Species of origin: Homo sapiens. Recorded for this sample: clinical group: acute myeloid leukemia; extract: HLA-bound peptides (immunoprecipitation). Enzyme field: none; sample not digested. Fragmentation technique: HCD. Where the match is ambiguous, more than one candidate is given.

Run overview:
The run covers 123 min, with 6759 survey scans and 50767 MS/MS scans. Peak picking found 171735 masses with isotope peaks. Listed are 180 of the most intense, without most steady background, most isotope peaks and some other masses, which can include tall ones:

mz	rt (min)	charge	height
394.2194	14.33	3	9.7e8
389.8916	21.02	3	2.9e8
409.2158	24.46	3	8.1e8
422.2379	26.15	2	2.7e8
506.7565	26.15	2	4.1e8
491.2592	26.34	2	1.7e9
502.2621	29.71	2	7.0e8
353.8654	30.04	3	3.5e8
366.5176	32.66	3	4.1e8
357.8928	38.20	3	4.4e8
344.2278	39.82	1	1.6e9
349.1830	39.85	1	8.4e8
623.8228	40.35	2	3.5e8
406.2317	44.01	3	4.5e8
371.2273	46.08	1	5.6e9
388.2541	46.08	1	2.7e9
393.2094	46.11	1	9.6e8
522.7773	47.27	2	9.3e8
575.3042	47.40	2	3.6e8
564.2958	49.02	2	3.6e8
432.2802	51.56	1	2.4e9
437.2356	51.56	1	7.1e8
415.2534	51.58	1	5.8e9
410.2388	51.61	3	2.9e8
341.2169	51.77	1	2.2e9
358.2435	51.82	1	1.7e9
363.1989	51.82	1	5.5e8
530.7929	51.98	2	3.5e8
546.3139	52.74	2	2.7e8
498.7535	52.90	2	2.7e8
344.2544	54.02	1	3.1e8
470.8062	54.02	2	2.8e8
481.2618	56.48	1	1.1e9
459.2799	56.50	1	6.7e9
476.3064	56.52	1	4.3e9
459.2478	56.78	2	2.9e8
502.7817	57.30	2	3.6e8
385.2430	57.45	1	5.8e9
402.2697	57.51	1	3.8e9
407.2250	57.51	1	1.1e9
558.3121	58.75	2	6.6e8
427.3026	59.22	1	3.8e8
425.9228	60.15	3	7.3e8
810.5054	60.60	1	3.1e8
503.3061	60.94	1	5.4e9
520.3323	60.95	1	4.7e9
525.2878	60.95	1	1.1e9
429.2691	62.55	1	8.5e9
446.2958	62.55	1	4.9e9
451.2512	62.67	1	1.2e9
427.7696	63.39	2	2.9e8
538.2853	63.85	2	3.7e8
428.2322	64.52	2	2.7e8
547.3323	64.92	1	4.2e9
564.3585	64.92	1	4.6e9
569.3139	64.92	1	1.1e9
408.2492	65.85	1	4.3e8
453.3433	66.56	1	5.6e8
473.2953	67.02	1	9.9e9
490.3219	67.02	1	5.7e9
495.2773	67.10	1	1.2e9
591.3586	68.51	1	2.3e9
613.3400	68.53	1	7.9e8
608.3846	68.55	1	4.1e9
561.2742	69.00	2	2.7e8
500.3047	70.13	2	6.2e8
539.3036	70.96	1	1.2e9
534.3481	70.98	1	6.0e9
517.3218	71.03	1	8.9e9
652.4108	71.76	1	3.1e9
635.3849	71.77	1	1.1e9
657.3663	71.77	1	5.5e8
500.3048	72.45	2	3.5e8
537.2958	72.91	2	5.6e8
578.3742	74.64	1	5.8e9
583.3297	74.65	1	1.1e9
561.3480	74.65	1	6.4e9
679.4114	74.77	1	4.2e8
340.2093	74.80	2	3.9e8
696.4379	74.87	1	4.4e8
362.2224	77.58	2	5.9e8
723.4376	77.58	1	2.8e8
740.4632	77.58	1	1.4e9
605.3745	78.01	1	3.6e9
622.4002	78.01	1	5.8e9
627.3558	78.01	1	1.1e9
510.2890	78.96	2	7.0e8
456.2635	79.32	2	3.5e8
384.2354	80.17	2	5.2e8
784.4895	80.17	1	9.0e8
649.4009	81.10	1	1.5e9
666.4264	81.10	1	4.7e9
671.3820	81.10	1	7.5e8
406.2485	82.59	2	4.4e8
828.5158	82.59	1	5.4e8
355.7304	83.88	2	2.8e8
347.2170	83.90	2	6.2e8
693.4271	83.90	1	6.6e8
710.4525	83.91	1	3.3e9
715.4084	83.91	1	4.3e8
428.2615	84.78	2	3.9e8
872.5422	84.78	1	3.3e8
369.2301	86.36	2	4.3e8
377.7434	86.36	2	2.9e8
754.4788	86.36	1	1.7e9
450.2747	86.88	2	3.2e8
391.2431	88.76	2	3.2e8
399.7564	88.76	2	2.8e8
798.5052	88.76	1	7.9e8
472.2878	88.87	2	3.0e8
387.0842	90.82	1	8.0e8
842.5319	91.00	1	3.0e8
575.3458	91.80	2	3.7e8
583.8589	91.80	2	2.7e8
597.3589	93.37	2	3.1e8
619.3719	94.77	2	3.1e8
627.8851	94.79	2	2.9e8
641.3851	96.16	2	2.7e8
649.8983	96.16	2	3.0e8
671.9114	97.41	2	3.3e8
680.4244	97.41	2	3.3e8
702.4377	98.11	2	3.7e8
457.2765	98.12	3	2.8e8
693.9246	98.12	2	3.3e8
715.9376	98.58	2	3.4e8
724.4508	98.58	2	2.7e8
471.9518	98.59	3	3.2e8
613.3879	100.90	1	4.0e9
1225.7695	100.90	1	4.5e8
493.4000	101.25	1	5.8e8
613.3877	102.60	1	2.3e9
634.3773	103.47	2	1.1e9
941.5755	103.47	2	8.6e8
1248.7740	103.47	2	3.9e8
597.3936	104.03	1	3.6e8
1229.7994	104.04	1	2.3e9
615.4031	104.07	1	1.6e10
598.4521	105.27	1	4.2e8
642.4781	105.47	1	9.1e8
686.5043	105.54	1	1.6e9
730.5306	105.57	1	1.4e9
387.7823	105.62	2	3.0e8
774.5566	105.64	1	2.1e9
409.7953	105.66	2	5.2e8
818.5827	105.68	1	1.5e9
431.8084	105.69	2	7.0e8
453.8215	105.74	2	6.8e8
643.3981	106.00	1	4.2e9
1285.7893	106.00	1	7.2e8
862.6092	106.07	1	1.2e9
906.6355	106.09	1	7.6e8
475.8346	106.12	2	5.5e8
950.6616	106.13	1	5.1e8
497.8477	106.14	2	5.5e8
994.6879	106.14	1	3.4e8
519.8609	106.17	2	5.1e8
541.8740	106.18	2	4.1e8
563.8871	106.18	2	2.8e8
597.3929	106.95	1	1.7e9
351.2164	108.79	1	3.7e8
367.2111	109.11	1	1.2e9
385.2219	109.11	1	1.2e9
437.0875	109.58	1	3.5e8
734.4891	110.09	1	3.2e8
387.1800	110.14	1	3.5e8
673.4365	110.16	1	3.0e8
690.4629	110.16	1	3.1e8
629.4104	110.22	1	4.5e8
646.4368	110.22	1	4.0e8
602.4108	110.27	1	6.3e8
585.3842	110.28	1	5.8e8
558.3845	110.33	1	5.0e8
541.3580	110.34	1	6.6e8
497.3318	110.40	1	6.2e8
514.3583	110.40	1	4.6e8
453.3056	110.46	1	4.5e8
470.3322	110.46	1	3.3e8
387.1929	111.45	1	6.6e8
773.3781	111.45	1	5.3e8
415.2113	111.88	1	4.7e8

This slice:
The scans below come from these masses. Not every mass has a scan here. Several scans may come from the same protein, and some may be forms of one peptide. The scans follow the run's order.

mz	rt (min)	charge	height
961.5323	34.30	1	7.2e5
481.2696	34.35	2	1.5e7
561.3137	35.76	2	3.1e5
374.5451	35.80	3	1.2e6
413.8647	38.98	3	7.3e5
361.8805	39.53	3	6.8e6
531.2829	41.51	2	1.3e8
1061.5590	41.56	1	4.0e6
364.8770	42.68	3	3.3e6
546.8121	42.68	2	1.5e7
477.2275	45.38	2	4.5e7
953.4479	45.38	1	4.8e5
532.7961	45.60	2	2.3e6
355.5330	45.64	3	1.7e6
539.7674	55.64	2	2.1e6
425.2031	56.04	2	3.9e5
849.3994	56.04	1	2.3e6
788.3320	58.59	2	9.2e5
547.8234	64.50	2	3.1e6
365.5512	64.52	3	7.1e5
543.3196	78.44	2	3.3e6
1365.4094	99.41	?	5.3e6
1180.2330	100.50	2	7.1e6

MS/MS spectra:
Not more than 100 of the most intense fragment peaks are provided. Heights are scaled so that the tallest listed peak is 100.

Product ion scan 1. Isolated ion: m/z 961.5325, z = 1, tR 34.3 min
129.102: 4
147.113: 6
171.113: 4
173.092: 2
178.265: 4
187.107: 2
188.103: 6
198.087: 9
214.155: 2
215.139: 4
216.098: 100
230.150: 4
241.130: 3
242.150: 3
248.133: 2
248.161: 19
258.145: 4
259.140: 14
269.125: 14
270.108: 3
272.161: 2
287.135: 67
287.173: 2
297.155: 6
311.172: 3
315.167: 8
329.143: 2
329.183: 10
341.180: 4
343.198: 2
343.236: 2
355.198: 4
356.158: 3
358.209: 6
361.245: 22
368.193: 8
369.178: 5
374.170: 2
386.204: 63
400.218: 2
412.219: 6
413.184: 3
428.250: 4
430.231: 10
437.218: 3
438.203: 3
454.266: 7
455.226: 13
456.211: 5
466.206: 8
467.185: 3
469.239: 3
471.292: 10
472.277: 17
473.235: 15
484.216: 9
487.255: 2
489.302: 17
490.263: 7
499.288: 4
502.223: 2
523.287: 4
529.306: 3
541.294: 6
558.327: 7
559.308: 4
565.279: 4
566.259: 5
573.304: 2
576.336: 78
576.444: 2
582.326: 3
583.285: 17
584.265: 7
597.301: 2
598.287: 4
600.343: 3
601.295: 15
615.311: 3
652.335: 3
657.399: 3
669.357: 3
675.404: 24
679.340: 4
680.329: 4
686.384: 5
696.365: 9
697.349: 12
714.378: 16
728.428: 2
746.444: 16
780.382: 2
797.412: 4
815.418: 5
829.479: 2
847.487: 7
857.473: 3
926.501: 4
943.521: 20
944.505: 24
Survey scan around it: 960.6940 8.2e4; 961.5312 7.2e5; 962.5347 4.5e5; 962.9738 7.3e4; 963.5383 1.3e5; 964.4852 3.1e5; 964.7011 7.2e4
Peptide call: NTAVSQLTK (very strong)
Protein: Structural maintenance of chromosomes protein 4 (SMC4, Q9NTJ3)
Annotation: b2+ 216.10, y5+ 576.34, b3+ 287.14, b4+ 386.20, y6+ 675.40, precursor-NH3+ 944.51, y3+ 361.25, precursor-H2O+ 943.52, y2+ 248.16, y4+ 489.30, b6-H2O+ 583.29, y4-NH3+ 472.28, y7+ 746.44, b7+ 714.38, b5+ 473.24, b6+ 601.30, a3+ 259.14, b5-H2O+ 455.23, b7-NH3+ 697.35, internal-SQL 329.18, y4-H2O+ 471.29, internal-SQLT 430.23, b7-H2O+ 696.37, internal-VSQ 315.17, b4-H2O+ 368.19, y5-H2O+ 558.33, b6-NH3+ 584.27, y8+ 847.49, y1+ 147.11, internal-VSQ-H2O 297.16, a4+ 358.21, a2+ 188.10, a7+ 686.38, b4-NH3+ 369.18, b5-NH3+ 456.21, y2-H2O+ 230.15, internal-VSQL 428.25, internal-AVS 258.15, b8-H2O+ 797.41, internal-AV 171.11, internal-LT 215.14, y1-H2O+ 129.10, y5-NH3+ 559.31, internal-QL 242.15, internal-SQL-H2O 311.17, y6-H2O+ 657.40, internal-TAV 272.16, internal-QLT 343.20, internal-TA 173.09, internal-VS 187.11, y3-H2O+ 343.24, y7-H2O+ 728.43, y8-H2O+ 829.48, a6+ 573.30, internal-QL-CO 214.16

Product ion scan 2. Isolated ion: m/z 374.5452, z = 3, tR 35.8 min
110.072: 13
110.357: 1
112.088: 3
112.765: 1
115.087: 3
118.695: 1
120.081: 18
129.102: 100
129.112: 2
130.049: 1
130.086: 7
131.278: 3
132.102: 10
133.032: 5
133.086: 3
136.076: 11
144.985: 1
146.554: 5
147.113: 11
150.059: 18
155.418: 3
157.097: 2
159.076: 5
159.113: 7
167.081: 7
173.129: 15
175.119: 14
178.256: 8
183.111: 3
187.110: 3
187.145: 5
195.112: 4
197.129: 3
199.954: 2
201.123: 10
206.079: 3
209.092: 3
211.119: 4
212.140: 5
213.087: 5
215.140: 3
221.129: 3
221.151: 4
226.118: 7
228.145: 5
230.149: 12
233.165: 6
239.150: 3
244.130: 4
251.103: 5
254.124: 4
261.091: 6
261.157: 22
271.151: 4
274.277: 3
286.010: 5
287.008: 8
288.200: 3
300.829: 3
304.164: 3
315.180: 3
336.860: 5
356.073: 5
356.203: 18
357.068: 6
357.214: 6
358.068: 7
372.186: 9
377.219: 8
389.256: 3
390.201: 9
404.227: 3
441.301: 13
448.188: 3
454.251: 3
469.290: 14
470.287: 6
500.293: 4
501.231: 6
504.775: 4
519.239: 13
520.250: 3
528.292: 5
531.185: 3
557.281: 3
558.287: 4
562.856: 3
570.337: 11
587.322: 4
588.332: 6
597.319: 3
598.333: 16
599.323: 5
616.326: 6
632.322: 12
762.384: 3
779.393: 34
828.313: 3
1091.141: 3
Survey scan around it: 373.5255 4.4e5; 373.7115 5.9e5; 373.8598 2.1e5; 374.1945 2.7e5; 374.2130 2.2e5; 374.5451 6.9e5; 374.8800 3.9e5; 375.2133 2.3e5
Peptide call: ITKFIEENK (very strong)
Protein: Structural maintenance of chromosomes protein 4 (SMC4, Q9NTJ3)
Annotation: y1-H2O+ 129.10, y6+ 779.39, y2+ 261.16, imm(F) 120.08, y4+ 519.24, y5+ 632.32, y1+ 147.11, y3+ 390.20, y3-H2O+ 372.19, internal-TKF 377.22, y1-NH3+ 130.09, y4-H2O+ 501.23, a2+ 187.15, y8++ 504.78, y2-NH3+ 244.13, b2-H2O+ 197.13, internal-KFI 389.26, y7++ 454.25, b2+ 215.14

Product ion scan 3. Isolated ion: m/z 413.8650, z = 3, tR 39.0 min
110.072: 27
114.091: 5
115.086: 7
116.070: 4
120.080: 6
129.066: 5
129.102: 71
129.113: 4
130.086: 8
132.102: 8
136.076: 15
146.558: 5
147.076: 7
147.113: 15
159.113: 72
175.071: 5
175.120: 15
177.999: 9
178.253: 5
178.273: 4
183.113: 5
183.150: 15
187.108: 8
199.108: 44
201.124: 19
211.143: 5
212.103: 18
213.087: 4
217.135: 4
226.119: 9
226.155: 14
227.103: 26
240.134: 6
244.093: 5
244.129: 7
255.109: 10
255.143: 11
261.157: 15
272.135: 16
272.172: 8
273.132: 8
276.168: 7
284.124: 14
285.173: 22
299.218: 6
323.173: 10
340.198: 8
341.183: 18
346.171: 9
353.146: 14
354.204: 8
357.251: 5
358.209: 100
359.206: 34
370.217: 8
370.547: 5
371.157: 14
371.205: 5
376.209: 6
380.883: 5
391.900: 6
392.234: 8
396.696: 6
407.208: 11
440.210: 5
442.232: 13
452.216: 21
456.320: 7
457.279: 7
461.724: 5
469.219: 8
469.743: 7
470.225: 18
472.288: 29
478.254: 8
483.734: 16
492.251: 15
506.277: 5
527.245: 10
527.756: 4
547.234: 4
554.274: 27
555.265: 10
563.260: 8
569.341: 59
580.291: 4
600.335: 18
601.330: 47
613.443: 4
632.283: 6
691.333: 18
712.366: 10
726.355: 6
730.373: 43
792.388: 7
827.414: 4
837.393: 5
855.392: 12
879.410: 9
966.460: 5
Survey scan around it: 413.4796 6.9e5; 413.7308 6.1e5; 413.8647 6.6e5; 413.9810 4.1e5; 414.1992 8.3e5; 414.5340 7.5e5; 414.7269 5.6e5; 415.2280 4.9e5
Peptide call: SVSSSTHFTRM (very strong)
Protein: Mitogen-activated protein kinase kinase kinase 1 (MAP3K1, Q13233)
Annotation: a2+ 159.11, y4+ 554.27, imm(H) 110.07, y5+ 691.33, y8++ 483.73, y3+ 407.21, y9++ 527.25, y5++ 346.17, y7+ 879.41, b2+ 187.11, y6+ 792.39, y6++ 396.70, imm(F) 120.08, y7++ 440.21, y8+ 966.46, imm(R) 129.11

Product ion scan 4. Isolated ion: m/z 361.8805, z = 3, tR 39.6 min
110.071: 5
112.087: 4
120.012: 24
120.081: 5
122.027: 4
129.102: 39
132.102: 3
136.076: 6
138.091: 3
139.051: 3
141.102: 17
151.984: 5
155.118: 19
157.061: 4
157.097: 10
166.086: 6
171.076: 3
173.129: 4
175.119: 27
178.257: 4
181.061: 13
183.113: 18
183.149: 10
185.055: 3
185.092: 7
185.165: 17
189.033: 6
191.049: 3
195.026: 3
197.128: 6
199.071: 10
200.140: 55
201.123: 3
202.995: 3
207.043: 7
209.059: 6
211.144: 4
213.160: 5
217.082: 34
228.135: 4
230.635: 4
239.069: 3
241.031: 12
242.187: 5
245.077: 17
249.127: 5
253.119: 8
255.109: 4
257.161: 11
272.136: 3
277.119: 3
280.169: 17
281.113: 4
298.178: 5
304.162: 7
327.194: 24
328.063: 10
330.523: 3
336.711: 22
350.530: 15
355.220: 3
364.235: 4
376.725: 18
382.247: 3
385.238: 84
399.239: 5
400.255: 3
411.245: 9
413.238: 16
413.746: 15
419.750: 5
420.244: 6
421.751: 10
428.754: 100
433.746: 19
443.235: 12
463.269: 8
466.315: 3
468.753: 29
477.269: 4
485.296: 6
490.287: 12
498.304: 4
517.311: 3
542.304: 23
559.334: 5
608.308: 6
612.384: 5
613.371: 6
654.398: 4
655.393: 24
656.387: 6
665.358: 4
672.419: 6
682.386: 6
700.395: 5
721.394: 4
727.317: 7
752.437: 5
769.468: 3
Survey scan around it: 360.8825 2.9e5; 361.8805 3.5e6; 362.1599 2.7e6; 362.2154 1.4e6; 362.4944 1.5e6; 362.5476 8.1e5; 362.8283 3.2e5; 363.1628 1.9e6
Peptide call: NISPLVRER (very strong)
Protein: Tumor necrosis factor ligand superfamily member 10 (TNFSF10, P50591)
Annotation: y7++ 428.75, y6++ 385.24, a2+ 200.14, y1+ 175.12, y5-NH3+ 655.39, y4-NH3+ 542.30, y5++ 336.71, y6-NH3++ 376.73, y4++ 280.17, y3-NH3+ 443.24, y6+++ 257.16, y2+ 304.16, y7-NH3++ 420.24, y8++ 485.30, y5+ 672.42, y6-NH3+ 752.44, y7-H2O++ 419.75, internal-ISP 298.18, y4+ 559.33, imm(R-NH3) 112.09, b2+ 228.14, y3++ 230.64, internal-LVRE 498.30, y6+ 769.47, internal-PLVR 466.32

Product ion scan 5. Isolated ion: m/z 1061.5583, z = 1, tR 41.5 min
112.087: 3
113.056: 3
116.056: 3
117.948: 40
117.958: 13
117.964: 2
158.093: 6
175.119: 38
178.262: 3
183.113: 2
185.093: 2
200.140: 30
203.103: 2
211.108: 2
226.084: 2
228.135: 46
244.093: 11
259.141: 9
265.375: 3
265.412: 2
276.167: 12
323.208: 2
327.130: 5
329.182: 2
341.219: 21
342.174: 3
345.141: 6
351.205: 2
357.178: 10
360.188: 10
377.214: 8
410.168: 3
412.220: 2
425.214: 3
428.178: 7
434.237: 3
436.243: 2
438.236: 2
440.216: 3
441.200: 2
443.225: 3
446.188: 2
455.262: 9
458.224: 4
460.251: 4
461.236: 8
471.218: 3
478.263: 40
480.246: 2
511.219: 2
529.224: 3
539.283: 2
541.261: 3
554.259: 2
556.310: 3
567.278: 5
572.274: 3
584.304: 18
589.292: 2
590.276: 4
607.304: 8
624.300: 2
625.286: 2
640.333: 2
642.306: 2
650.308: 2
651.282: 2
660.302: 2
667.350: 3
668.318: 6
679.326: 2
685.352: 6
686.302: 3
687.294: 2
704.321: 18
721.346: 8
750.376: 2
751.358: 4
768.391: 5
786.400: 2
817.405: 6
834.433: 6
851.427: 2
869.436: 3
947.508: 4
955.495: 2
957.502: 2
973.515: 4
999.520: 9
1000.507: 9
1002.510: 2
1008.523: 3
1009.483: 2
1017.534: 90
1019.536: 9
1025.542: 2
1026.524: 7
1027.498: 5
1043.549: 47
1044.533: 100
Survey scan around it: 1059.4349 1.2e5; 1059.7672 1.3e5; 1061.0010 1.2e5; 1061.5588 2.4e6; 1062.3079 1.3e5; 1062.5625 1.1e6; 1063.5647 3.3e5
Peptide call: NIINETTTR (very strong)
Protein: Structural maintenance of chromosomes protein 4 (SMC4, Q9NTJ3)
Annotation: precursor-NH3+ 1044.53, precursor-H2O+ 1043.55, b2+ 228.14, y4+ 478.26, y1+ 175.12, a2+ 200.14, b3+ 341.22, b5+ 584.30, y6-NH3+ 704.32, y2+ 276.17, internal-NE 244.09, internal-INE 357.18, b4+ 455.26, y3+ 377.21, y5+ 607.30, y4-NH3+ 461.24, y6+ 721.35, b6+ 685.35, y7-NH3+ 817.41, internal-NET 345.14, y7+ 834.43, b5-NH3+ 567.28, b7-H2O+ 768.39, internal-NET-H2O 327.13, internal-INET 458.22, y8+ 947.51, y5-NH3+ 590.28, y4-H2O+ 460.25, imm(R-NH3) 112.09, b8-H2O+ 869.44, a5+ 556.31, internal-TT-H2O 185.09, b4-NH3+ 438.24, y5-H2O+ 589.29, internal-TT 203.10, internal-NE-H2O 226.08, b7+ 786.40, internal-NETT 446.19

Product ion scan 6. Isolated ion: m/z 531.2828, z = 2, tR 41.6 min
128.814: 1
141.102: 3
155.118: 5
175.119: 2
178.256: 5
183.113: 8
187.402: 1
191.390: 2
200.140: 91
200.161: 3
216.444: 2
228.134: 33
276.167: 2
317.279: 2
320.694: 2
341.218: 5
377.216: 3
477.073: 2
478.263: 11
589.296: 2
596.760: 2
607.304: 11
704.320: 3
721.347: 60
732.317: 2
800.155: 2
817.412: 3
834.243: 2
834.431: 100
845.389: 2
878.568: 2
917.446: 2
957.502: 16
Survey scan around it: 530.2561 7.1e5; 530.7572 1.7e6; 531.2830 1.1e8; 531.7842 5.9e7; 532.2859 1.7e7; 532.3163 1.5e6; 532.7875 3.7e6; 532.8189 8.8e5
Same neutral mass as scan 5, at another charge and at about the same time. Shared peaks include scan 5's b3+, y1+, y2+, y3+, y4+, y5+, y6+ and y7+.
Peptide call: NIINETTTR (very strong)
Protein: Structural maintenance of chromosomes protein 4 (SMC4, Q9NTJ3)
Annotation: y7+ 834.43, a2+ 200.14, y6+ 721.35, b2+ 228.13, y4+ 478.26, y5+ 607.30, b3+ 341.22, y6-NH3+ 704.32, y7-NH3+ 817.41, y3+ 377.22, y1+ 175.12, y2+ 276.17, y5-H2O+ 589.30

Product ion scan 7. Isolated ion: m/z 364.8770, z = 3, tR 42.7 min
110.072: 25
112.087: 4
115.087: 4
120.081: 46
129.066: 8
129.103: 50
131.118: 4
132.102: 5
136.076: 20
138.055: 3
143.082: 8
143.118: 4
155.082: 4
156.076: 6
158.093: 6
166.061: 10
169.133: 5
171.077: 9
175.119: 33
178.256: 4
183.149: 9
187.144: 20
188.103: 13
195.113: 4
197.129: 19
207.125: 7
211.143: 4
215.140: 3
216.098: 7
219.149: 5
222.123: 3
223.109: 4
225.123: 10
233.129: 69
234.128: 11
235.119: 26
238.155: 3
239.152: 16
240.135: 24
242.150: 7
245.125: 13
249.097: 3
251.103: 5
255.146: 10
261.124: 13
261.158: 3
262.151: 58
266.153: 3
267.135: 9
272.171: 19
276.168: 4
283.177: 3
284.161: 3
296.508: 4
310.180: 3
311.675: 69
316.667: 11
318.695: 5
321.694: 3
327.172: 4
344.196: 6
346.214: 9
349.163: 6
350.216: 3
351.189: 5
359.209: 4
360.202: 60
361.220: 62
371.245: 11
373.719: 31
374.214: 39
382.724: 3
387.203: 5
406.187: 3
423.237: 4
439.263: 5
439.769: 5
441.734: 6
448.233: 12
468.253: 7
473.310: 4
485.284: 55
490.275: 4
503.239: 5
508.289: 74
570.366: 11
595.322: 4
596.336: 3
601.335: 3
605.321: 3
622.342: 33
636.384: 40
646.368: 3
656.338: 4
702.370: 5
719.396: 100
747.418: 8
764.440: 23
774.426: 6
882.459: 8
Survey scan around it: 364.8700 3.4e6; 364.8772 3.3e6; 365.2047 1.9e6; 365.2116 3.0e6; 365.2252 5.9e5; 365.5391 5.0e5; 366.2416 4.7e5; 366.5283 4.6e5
Peptide call: NTIQKFVSR (very strong)
Protein: Mitogen-activated protein kinase kinase kinase 1 (MAP3K1, Q13233)
Annotation: y4+ 508.29, y3+ 361.22, y2+ 262.15, imm(F) 120.08, y5+ 636.38, y6-NH3++ 374.21, y1+ 175.12, y6-H2O++ 373.72, y6+ 764.44, a2+ 188.10, y2-NH3+ 245.13, y6-NH3+ 747.42, b2+ 216.10, y3-NH3+ 344.20, y1-NH3+ 158.09, y5++ 318.70, y7++ 13C 439.77, y7++ 439.26, y4-H2O+ 490.28, imm(R-NH3) 112.09, y5-NH3++ 310.18, y6++ 382.72

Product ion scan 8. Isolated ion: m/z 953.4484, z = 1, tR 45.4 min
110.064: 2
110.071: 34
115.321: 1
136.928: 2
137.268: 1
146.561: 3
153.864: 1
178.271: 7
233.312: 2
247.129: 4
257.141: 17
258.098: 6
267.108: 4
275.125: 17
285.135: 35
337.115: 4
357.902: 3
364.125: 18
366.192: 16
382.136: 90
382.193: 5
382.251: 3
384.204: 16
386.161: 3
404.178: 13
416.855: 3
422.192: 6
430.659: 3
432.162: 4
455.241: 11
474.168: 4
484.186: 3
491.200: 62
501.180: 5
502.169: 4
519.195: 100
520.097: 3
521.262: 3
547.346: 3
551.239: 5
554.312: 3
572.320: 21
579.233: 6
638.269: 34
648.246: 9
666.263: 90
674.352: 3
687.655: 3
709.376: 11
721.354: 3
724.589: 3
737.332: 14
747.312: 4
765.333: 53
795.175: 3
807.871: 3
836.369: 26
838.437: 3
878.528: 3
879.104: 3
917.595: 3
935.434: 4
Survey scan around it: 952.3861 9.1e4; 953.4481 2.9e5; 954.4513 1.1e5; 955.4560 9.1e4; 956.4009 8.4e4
Peptide call: DEHHFVAV (very strong)
Protein: L-aminoadipate-semialdehyde dehydrogenase-phosphopantetheinyl transferase (AASDHPPT, Q9NRN7)
Annotation: b4+ 519.20, b3+ 382.14, b5+ 666.26, a4+ 491.20, b6+ 765.33, internal-HF 285.14, imm(H) 110.07, a5+ 638.27, b7+ 836.37, y5+ 572.32, internal-HH 275.13, internal-HF-CO 257.14, internal-HFV 384.20, a6+ 737.33, internal-HFVA 455.24, y6+ 709.38, b5-H2O+ 648.25, internal-HHF 422.19, b4-H2O+ 501.18, internal-EHHF 551.24, precursor-H2O+ 935.43, internal-HH-CO 247.13, internal-EH 267.11, internal-HHFV 521.26

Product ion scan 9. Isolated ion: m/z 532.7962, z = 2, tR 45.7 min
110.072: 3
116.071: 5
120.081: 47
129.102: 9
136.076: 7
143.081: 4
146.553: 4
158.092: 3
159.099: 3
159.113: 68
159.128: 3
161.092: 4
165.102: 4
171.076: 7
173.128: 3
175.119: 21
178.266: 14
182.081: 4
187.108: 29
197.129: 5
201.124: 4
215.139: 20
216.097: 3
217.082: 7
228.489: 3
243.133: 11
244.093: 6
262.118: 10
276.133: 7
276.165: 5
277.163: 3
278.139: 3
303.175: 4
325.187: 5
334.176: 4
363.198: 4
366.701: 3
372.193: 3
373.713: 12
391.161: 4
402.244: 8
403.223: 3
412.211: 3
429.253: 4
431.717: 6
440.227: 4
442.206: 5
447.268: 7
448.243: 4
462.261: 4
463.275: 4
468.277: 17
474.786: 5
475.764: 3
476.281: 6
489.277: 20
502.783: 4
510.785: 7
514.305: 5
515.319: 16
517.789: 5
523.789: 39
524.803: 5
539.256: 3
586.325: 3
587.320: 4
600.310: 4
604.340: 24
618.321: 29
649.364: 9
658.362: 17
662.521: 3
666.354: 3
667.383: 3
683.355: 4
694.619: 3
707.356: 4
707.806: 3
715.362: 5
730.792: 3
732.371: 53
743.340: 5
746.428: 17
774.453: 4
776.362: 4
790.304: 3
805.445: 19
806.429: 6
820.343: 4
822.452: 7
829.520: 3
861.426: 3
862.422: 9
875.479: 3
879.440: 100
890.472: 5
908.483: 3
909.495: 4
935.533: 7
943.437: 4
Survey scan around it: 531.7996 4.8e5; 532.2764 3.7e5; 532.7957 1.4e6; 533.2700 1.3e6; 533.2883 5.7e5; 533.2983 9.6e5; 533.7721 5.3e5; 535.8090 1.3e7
Peptide call: ELFGRVTSR (strong)
Protein: Tetratricopeptide repeat protein 27 (TTC27, Q6P3X3)
Annotation: imm(F) 120.08, precursor-H2O++ 523.79, y1+ 175.12, a2+ 215.14, y7-NH3+ 805.45, y6-NH3+ 658.36, y8++ 468.28, b2+ 243.13, y8+ 935.53, y7+ 822.45, b8+ 890.47, y4+ 462.26, y3+ 363.20, y7-NH3++ 403.22, y1-NH3+ 158.09, b3-H2O+ 372.19

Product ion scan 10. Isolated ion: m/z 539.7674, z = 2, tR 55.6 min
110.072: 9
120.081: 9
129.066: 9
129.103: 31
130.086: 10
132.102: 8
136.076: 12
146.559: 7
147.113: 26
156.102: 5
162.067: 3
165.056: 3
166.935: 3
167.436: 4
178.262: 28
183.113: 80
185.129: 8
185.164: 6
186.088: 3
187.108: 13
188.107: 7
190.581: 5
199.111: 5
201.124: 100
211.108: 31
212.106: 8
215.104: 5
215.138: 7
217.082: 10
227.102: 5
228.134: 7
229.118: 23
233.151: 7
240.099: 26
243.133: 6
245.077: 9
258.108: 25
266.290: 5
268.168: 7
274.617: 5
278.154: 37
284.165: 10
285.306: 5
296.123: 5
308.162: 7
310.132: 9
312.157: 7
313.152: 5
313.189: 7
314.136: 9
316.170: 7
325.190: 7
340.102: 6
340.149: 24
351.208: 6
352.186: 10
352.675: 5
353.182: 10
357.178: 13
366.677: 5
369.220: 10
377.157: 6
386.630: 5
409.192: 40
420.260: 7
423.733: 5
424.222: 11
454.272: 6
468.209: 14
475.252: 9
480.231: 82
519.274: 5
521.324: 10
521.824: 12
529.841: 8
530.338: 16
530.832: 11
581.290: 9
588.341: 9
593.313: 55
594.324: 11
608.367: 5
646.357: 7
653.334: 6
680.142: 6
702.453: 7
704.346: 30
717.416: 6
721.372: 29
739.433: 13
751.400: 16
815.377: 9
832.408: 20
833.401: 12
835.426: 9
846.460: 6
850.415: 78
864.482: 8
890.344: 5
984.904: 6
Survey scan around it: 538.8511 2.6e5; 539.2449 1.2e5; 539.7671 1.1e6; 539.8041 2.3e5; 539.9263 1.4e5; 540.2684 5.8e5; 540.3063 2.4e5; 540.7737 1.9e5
Peptide call: EVEQIAMMK (very strong)
Protein: Structural maintenance of chromosomes protein 4 (SMC4, Q9NTJ3)
Annotation: a2+ 201.12, y4+ 480.23, y7+ 850.42, y5+ 593.31, y3+ 409.19, y2+ 278.15, y1-H2O+ 129.10, b2-H2O+ 211.11, y6-NH3+ 704.35, y6+ 721.37, internal-EQ-H2O 240.10, y1+ 147.11, internal-EQ 258.11, b3-H2O+ 340.15, b2+ 229.12, y7-H2O+ 832.41, b4-H2O+ 468.21, internal-VEQ 357.18, y1-NH3+ 130.09, y8++ 475.25, b5-H2O+ 581.29, internal-IA 185.13, internal-IAM 316.17, internal-QIA 313.19, y6-NH3++ 352.68

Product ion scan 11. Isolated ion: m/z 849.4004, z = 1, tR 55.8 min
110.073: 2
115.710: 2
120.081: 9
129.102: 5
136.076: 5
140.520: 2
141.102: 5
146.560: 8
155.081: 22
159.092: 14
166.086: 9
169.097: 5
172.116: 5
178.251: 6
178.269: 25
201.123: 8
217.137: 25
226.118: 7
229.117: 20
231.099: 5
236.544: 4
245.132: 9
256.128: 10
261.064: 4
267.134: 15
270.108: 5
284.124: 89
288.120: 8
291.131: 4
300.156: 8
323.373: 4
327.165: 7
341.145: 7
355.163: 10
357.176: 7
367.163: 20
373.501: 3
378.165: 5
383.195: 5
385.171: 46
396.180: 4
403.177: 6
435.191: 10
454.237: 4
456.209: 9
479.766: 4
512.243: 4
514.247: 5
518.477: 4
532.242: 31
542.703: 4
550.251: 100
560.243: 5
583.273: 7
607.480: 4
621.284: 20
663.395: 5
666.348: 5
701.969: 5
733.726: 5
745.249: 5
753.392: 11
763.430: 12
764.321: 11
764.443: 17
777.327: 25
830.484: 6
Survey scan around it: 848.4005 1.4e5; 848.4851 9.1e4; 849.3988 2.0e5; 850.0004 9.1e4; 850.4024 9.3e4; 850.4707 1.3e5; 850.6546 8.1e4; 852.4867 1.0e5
Peptide call: VEAPGETF (very strong)
Protein: DNA-directed RNA polymerase II subunit GRINL1A, isoforms 4/5 (POLR2M, Q6EEV4)
Annotation: y5+ 550.25, internal-PGE 284.12, internal-PGET 385.17, y5-H2O+ 532.24, b2+ 229.12, y6+ 621.28, y2+ 267.13, y4-H2O+ 435.19, internal-EAPG 355.16, imm(F) 120.08, y1+ 166.09, internal-GET 288.12, b3+ 300.16, a2+ 201.12, internal-APG 226.12, b6+ 583.27, internal-GET-H2O 270.11, y3-H2O+ 378.17, y3+ 396.18, b5+ 454.24

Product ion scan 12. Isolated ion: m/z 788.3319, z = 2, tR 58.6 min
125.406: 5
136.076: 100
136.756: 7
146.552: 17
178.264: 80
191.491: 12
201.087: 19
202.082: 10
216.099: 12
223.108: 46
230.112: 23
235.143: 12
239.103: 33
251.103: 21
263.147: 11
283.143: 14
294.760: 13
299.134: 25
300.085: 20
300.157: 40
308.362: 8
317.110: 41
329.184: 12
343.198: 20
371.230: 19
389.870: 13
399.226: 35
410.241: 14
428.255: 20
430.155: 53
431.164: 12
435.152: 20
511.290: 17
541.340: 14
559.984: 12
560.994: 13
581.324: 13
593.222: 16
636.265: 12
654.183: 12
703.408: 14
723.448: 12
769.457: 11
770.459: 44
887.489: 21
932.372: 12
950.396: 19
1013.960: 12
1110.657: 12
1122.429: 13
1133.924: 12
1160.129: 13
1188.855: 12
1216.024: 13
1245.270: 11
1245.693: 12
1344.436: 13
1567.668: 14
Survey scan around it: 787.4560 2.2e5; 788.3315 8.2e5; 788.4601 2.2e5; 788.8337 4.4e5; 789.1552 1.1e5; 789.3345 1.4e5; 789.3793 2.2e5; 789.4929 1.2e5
Peptide call: [+42.0106]-ASNDYTQQATQSYG (strong)
Protein: RNA-binding protein FUS (FUS, P35637)
Annotation: imm(Y) 136.08, b4+ 430.16, internal-SND 317.11, y2+ 239.10, b8+ 950.40, b2+ 201.09, b5+ 593.22, b8-H2O+ 932.37

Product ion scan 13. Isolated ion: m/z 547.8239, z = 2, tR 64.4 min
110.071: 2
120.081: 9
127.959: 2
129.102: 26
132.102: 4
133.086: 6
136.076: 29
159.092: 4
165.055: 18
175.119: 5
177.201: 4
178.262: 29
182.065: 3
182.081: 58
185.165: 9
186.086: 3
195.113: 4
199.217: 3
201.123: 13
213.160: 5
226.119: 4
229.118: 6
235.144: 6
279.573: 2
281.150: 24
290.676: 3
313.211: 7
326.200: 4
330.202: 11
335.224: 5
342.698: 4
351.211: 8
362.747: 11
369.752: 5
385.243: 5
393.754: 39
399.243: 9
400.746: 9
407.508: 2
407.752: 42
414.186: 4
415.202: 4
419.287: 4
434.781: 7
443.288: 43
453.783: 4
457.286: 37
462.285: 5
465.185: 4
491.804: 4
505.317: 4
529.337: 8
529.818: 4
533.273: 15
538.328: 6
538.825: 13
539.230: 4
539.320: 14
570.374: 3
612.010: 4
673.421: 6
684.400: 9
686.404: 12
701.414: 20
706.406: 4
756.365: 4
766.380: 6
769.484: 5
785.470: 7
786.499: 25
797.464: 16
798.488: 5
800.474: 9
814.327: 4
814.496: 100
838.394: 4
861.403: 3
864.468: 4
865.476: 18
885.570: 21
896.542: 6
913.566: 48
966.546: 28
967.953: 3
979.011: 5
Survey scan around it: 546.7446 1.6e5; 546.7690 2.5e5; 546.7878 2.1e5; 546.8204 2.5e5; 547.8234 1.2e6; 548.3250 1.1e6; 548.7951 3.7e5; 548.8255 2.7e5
Peptide call: KTLRAMLVY (very strong)
Protein: Mitogen-activated protein kinase kinase kinase 1 (MAP3K1, Q13233)
Annotation: b7+ 814.50, y1+ 182.08, b8+ 913.57, b7++ 407.75, b8++ 457.29, imm(Y) 136.08, y8+ 966.55, a7+ 786.50, y2+ 281.15, a8+ 885.57, b6+ 701.41, b7-NH3+ 797.46, internal-LV-CO 185.17, b7-NH3++ 399.24, b6++ 351.21, b8-NH3+ 896.54, a6+ 673.42, internal-LV 213.16, b6-NH3++ 342.70, b5+ 570.37

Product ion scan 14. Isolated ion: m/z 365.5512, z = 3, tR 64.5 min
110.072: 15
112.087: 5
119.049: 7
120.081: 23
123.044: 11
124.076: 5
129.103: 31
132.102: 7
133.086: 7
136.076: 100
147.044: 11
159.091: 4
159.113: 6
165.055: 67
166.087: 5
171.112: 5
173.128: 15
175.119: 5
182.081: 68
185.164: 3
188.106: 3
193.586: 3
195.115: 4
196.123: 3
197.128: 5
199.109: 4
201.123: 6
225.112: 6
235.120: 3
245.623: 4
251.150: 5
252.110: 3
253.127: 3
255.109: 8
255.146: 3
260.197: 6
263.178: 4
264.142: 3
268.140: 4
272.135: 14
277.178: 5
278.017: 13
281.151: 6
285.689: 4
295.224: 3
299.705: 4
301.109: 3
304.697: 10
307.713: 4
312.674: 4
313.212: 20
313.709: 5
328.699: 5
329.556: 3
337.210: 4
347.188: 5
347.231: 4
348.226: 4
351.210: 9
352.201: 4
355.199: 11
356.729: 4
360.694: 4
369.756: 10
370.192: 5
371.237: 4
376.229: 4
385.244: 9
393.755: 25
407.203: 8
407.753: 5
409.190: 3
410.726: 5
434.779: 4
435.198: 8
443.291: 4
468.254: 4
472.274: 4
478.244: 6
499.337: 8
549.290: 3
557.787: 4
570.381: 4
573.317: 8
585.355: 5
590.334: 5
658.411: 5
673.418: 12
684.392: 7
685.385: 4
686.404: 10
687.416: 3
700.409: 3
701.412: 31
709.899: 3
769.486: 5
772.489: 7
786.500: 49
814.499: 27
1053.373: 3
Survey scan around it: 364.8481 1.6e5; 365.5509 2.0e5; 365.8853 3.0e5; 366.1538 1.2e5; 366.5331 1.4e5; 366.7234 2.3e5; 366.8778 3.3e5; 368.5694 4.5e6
Same neutral mass as scan 13, at another charge and at about the same time. The peaks in common include scan 13's b6+, b6++, b7+, b7++, y1+ and y2+.
Peptide call: KTLRAMLVY (very strong)
Protein: Mitogen-activated protein kinase kinase kinase 1 (MAP3K1, Q13233)
Annotation: imm(Y) 136.08, y1+ 182.08, a7+ 786.50, b6+ 701.41, b7+ 814.50, a6+ 673.42, b6++ 351.21, b4+ 499.34, b6-NH3+ 684.39, y2+ 281.15, b7++ 407.75, b5-NH3++ 277.18, imm(R-NH3) 112.09, internal-LRAM 472.27, b5++ 285.69

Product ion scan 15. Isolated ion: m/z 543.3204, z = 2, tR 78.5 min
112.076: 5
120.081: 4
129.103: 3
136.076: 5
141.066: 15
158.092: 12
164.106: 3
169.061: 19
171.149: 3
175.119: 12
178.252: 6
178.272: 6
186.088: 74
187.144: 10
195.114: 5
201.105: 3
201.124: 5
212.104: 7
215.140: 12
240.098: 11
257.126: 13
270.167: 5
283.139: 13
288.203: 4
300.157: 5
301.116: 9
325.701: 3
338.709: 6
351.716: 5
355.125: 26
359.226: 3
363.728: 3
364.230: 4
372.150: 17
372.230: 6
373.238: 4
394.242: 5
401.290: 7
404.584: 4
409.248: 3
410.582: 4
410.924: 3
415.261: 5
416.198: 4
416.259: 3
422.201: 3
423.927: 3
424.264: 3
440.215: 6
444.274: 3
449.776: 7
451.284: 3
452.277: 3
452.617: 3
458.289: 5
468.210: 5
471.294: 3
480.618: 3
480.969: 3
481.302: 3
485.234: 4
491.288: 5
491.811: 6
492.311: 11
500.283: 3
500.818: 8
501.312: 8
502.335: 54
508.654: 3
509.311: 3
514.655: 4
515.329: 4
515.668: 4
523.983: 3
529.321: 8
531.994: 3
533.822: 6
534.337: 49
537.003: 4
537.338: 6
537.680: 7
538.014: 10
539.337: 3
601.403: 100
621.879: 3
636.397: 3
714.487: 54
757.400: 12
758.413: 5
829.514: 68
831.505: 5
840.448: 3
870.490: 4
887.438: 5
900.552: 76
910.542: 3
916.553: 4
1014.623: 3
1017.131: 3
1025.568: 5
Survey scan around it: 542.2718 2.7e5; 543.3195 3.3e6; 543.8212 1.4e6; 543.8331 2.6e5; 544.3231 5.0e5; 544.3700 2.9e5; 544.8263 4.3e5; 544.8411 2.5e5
Peptide call: ANADIVTLLR (very strong)
Protein: Arf-GAP with coiled-coil, ANK repeat and PH domain-containing protein 1 (ACAP1, Q15027) (or a close relative)
Annotation: y5+ 601.40, y8+ 900.55, b2+ 186.09, y7+ 829.51, y6+ 714.49, y4+ 502.34, b4-NH3+ 355.13, b2-NH3+ 169.06, b4+ 372.15, b3+ 257.13, a2+ 158.09, y1+ 175.12, internal-TL 215.14, b3-NH3+ 240.10, internal-TL-CO 187.14, internal-NAD 301.12, y3+ 401.29, b5-NH3+ 468.21, y7++ 415.26, internal-VT 201.12, internal-ADI 300.16, b5+ 485.23, y2+ 288.20

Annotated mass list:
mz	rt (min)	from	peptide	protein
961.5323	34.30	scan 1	NTAVSQLTK	SMC4
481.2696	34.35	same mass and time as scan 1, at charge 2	NTAVSQLTK	SMC4
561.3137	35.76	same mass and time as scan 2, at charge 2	ITKFIEENK	SMC4
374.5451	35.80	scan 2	ITKFIEENK	SMC4
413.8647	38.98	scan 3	SVSSSTHFTRM	MAP3K1
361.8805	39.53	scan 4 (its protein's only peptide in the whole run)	NISPLVRER	TNFSF10 (rests on one peptide)
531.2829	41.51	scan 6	NIINETTTR	SMC4
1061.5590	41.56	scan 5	NIINETTTR	SMC4
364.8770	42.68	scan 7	NTIQKFVSR	MAP3K1
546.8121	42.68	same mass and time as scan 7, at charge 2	NTIQKFVSR	MAP3K1
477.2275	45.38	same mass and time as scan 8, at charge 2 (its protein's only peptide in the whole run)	DEHHFVAV	AASDHPPT (rests on one peptide)
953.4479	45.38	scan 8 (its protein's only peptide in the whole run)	DEHHFVAV	AASDHPPT (rests on one peptide)
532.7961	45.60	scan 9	ELFGRVTSR	TTC27
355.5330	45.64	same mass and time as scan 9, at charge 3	ELFGRVTSR	TTC27
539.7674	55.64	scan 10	EVEQIAMMK	SMC4
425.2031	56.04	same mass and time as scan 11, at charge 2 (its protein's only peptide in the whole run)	VEAPGETF	POLR2M (rests on one peptide)
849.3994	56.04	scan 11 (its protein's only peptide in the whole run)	VEAPGETF	POLR2M (rests on one peptide)
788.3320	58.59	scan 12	[+42.0106]-ASNDYTQQATQSYG	FUS
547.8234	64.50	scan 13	KTLRAMLVY	MAP3K1
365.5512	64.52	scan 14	KTLRAMLVY	MAP3K1
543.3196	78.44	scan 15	ANADIVTLLR	ACAP1 (or a close relative)
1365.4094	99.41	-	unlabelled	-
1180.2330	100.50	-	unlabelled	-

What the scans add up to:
- Scans 1, 2, 5, 6 and 10: 4 peptides of Structural maintenance of chromosomes protein 4 (SMC4, Q9NTJ3). These scans cover residues 231-239, 379-387, 437-445 and 514-522 of its 1288 residues.
- Scans 3, 7, 13 and 14: 3 peptides of Mitogen-activated protein kinase kinase kinase 1 (MAP3K1, Q13233). These scans cover residues 406-414, 656-664 and 842-852 of its 1512 residues.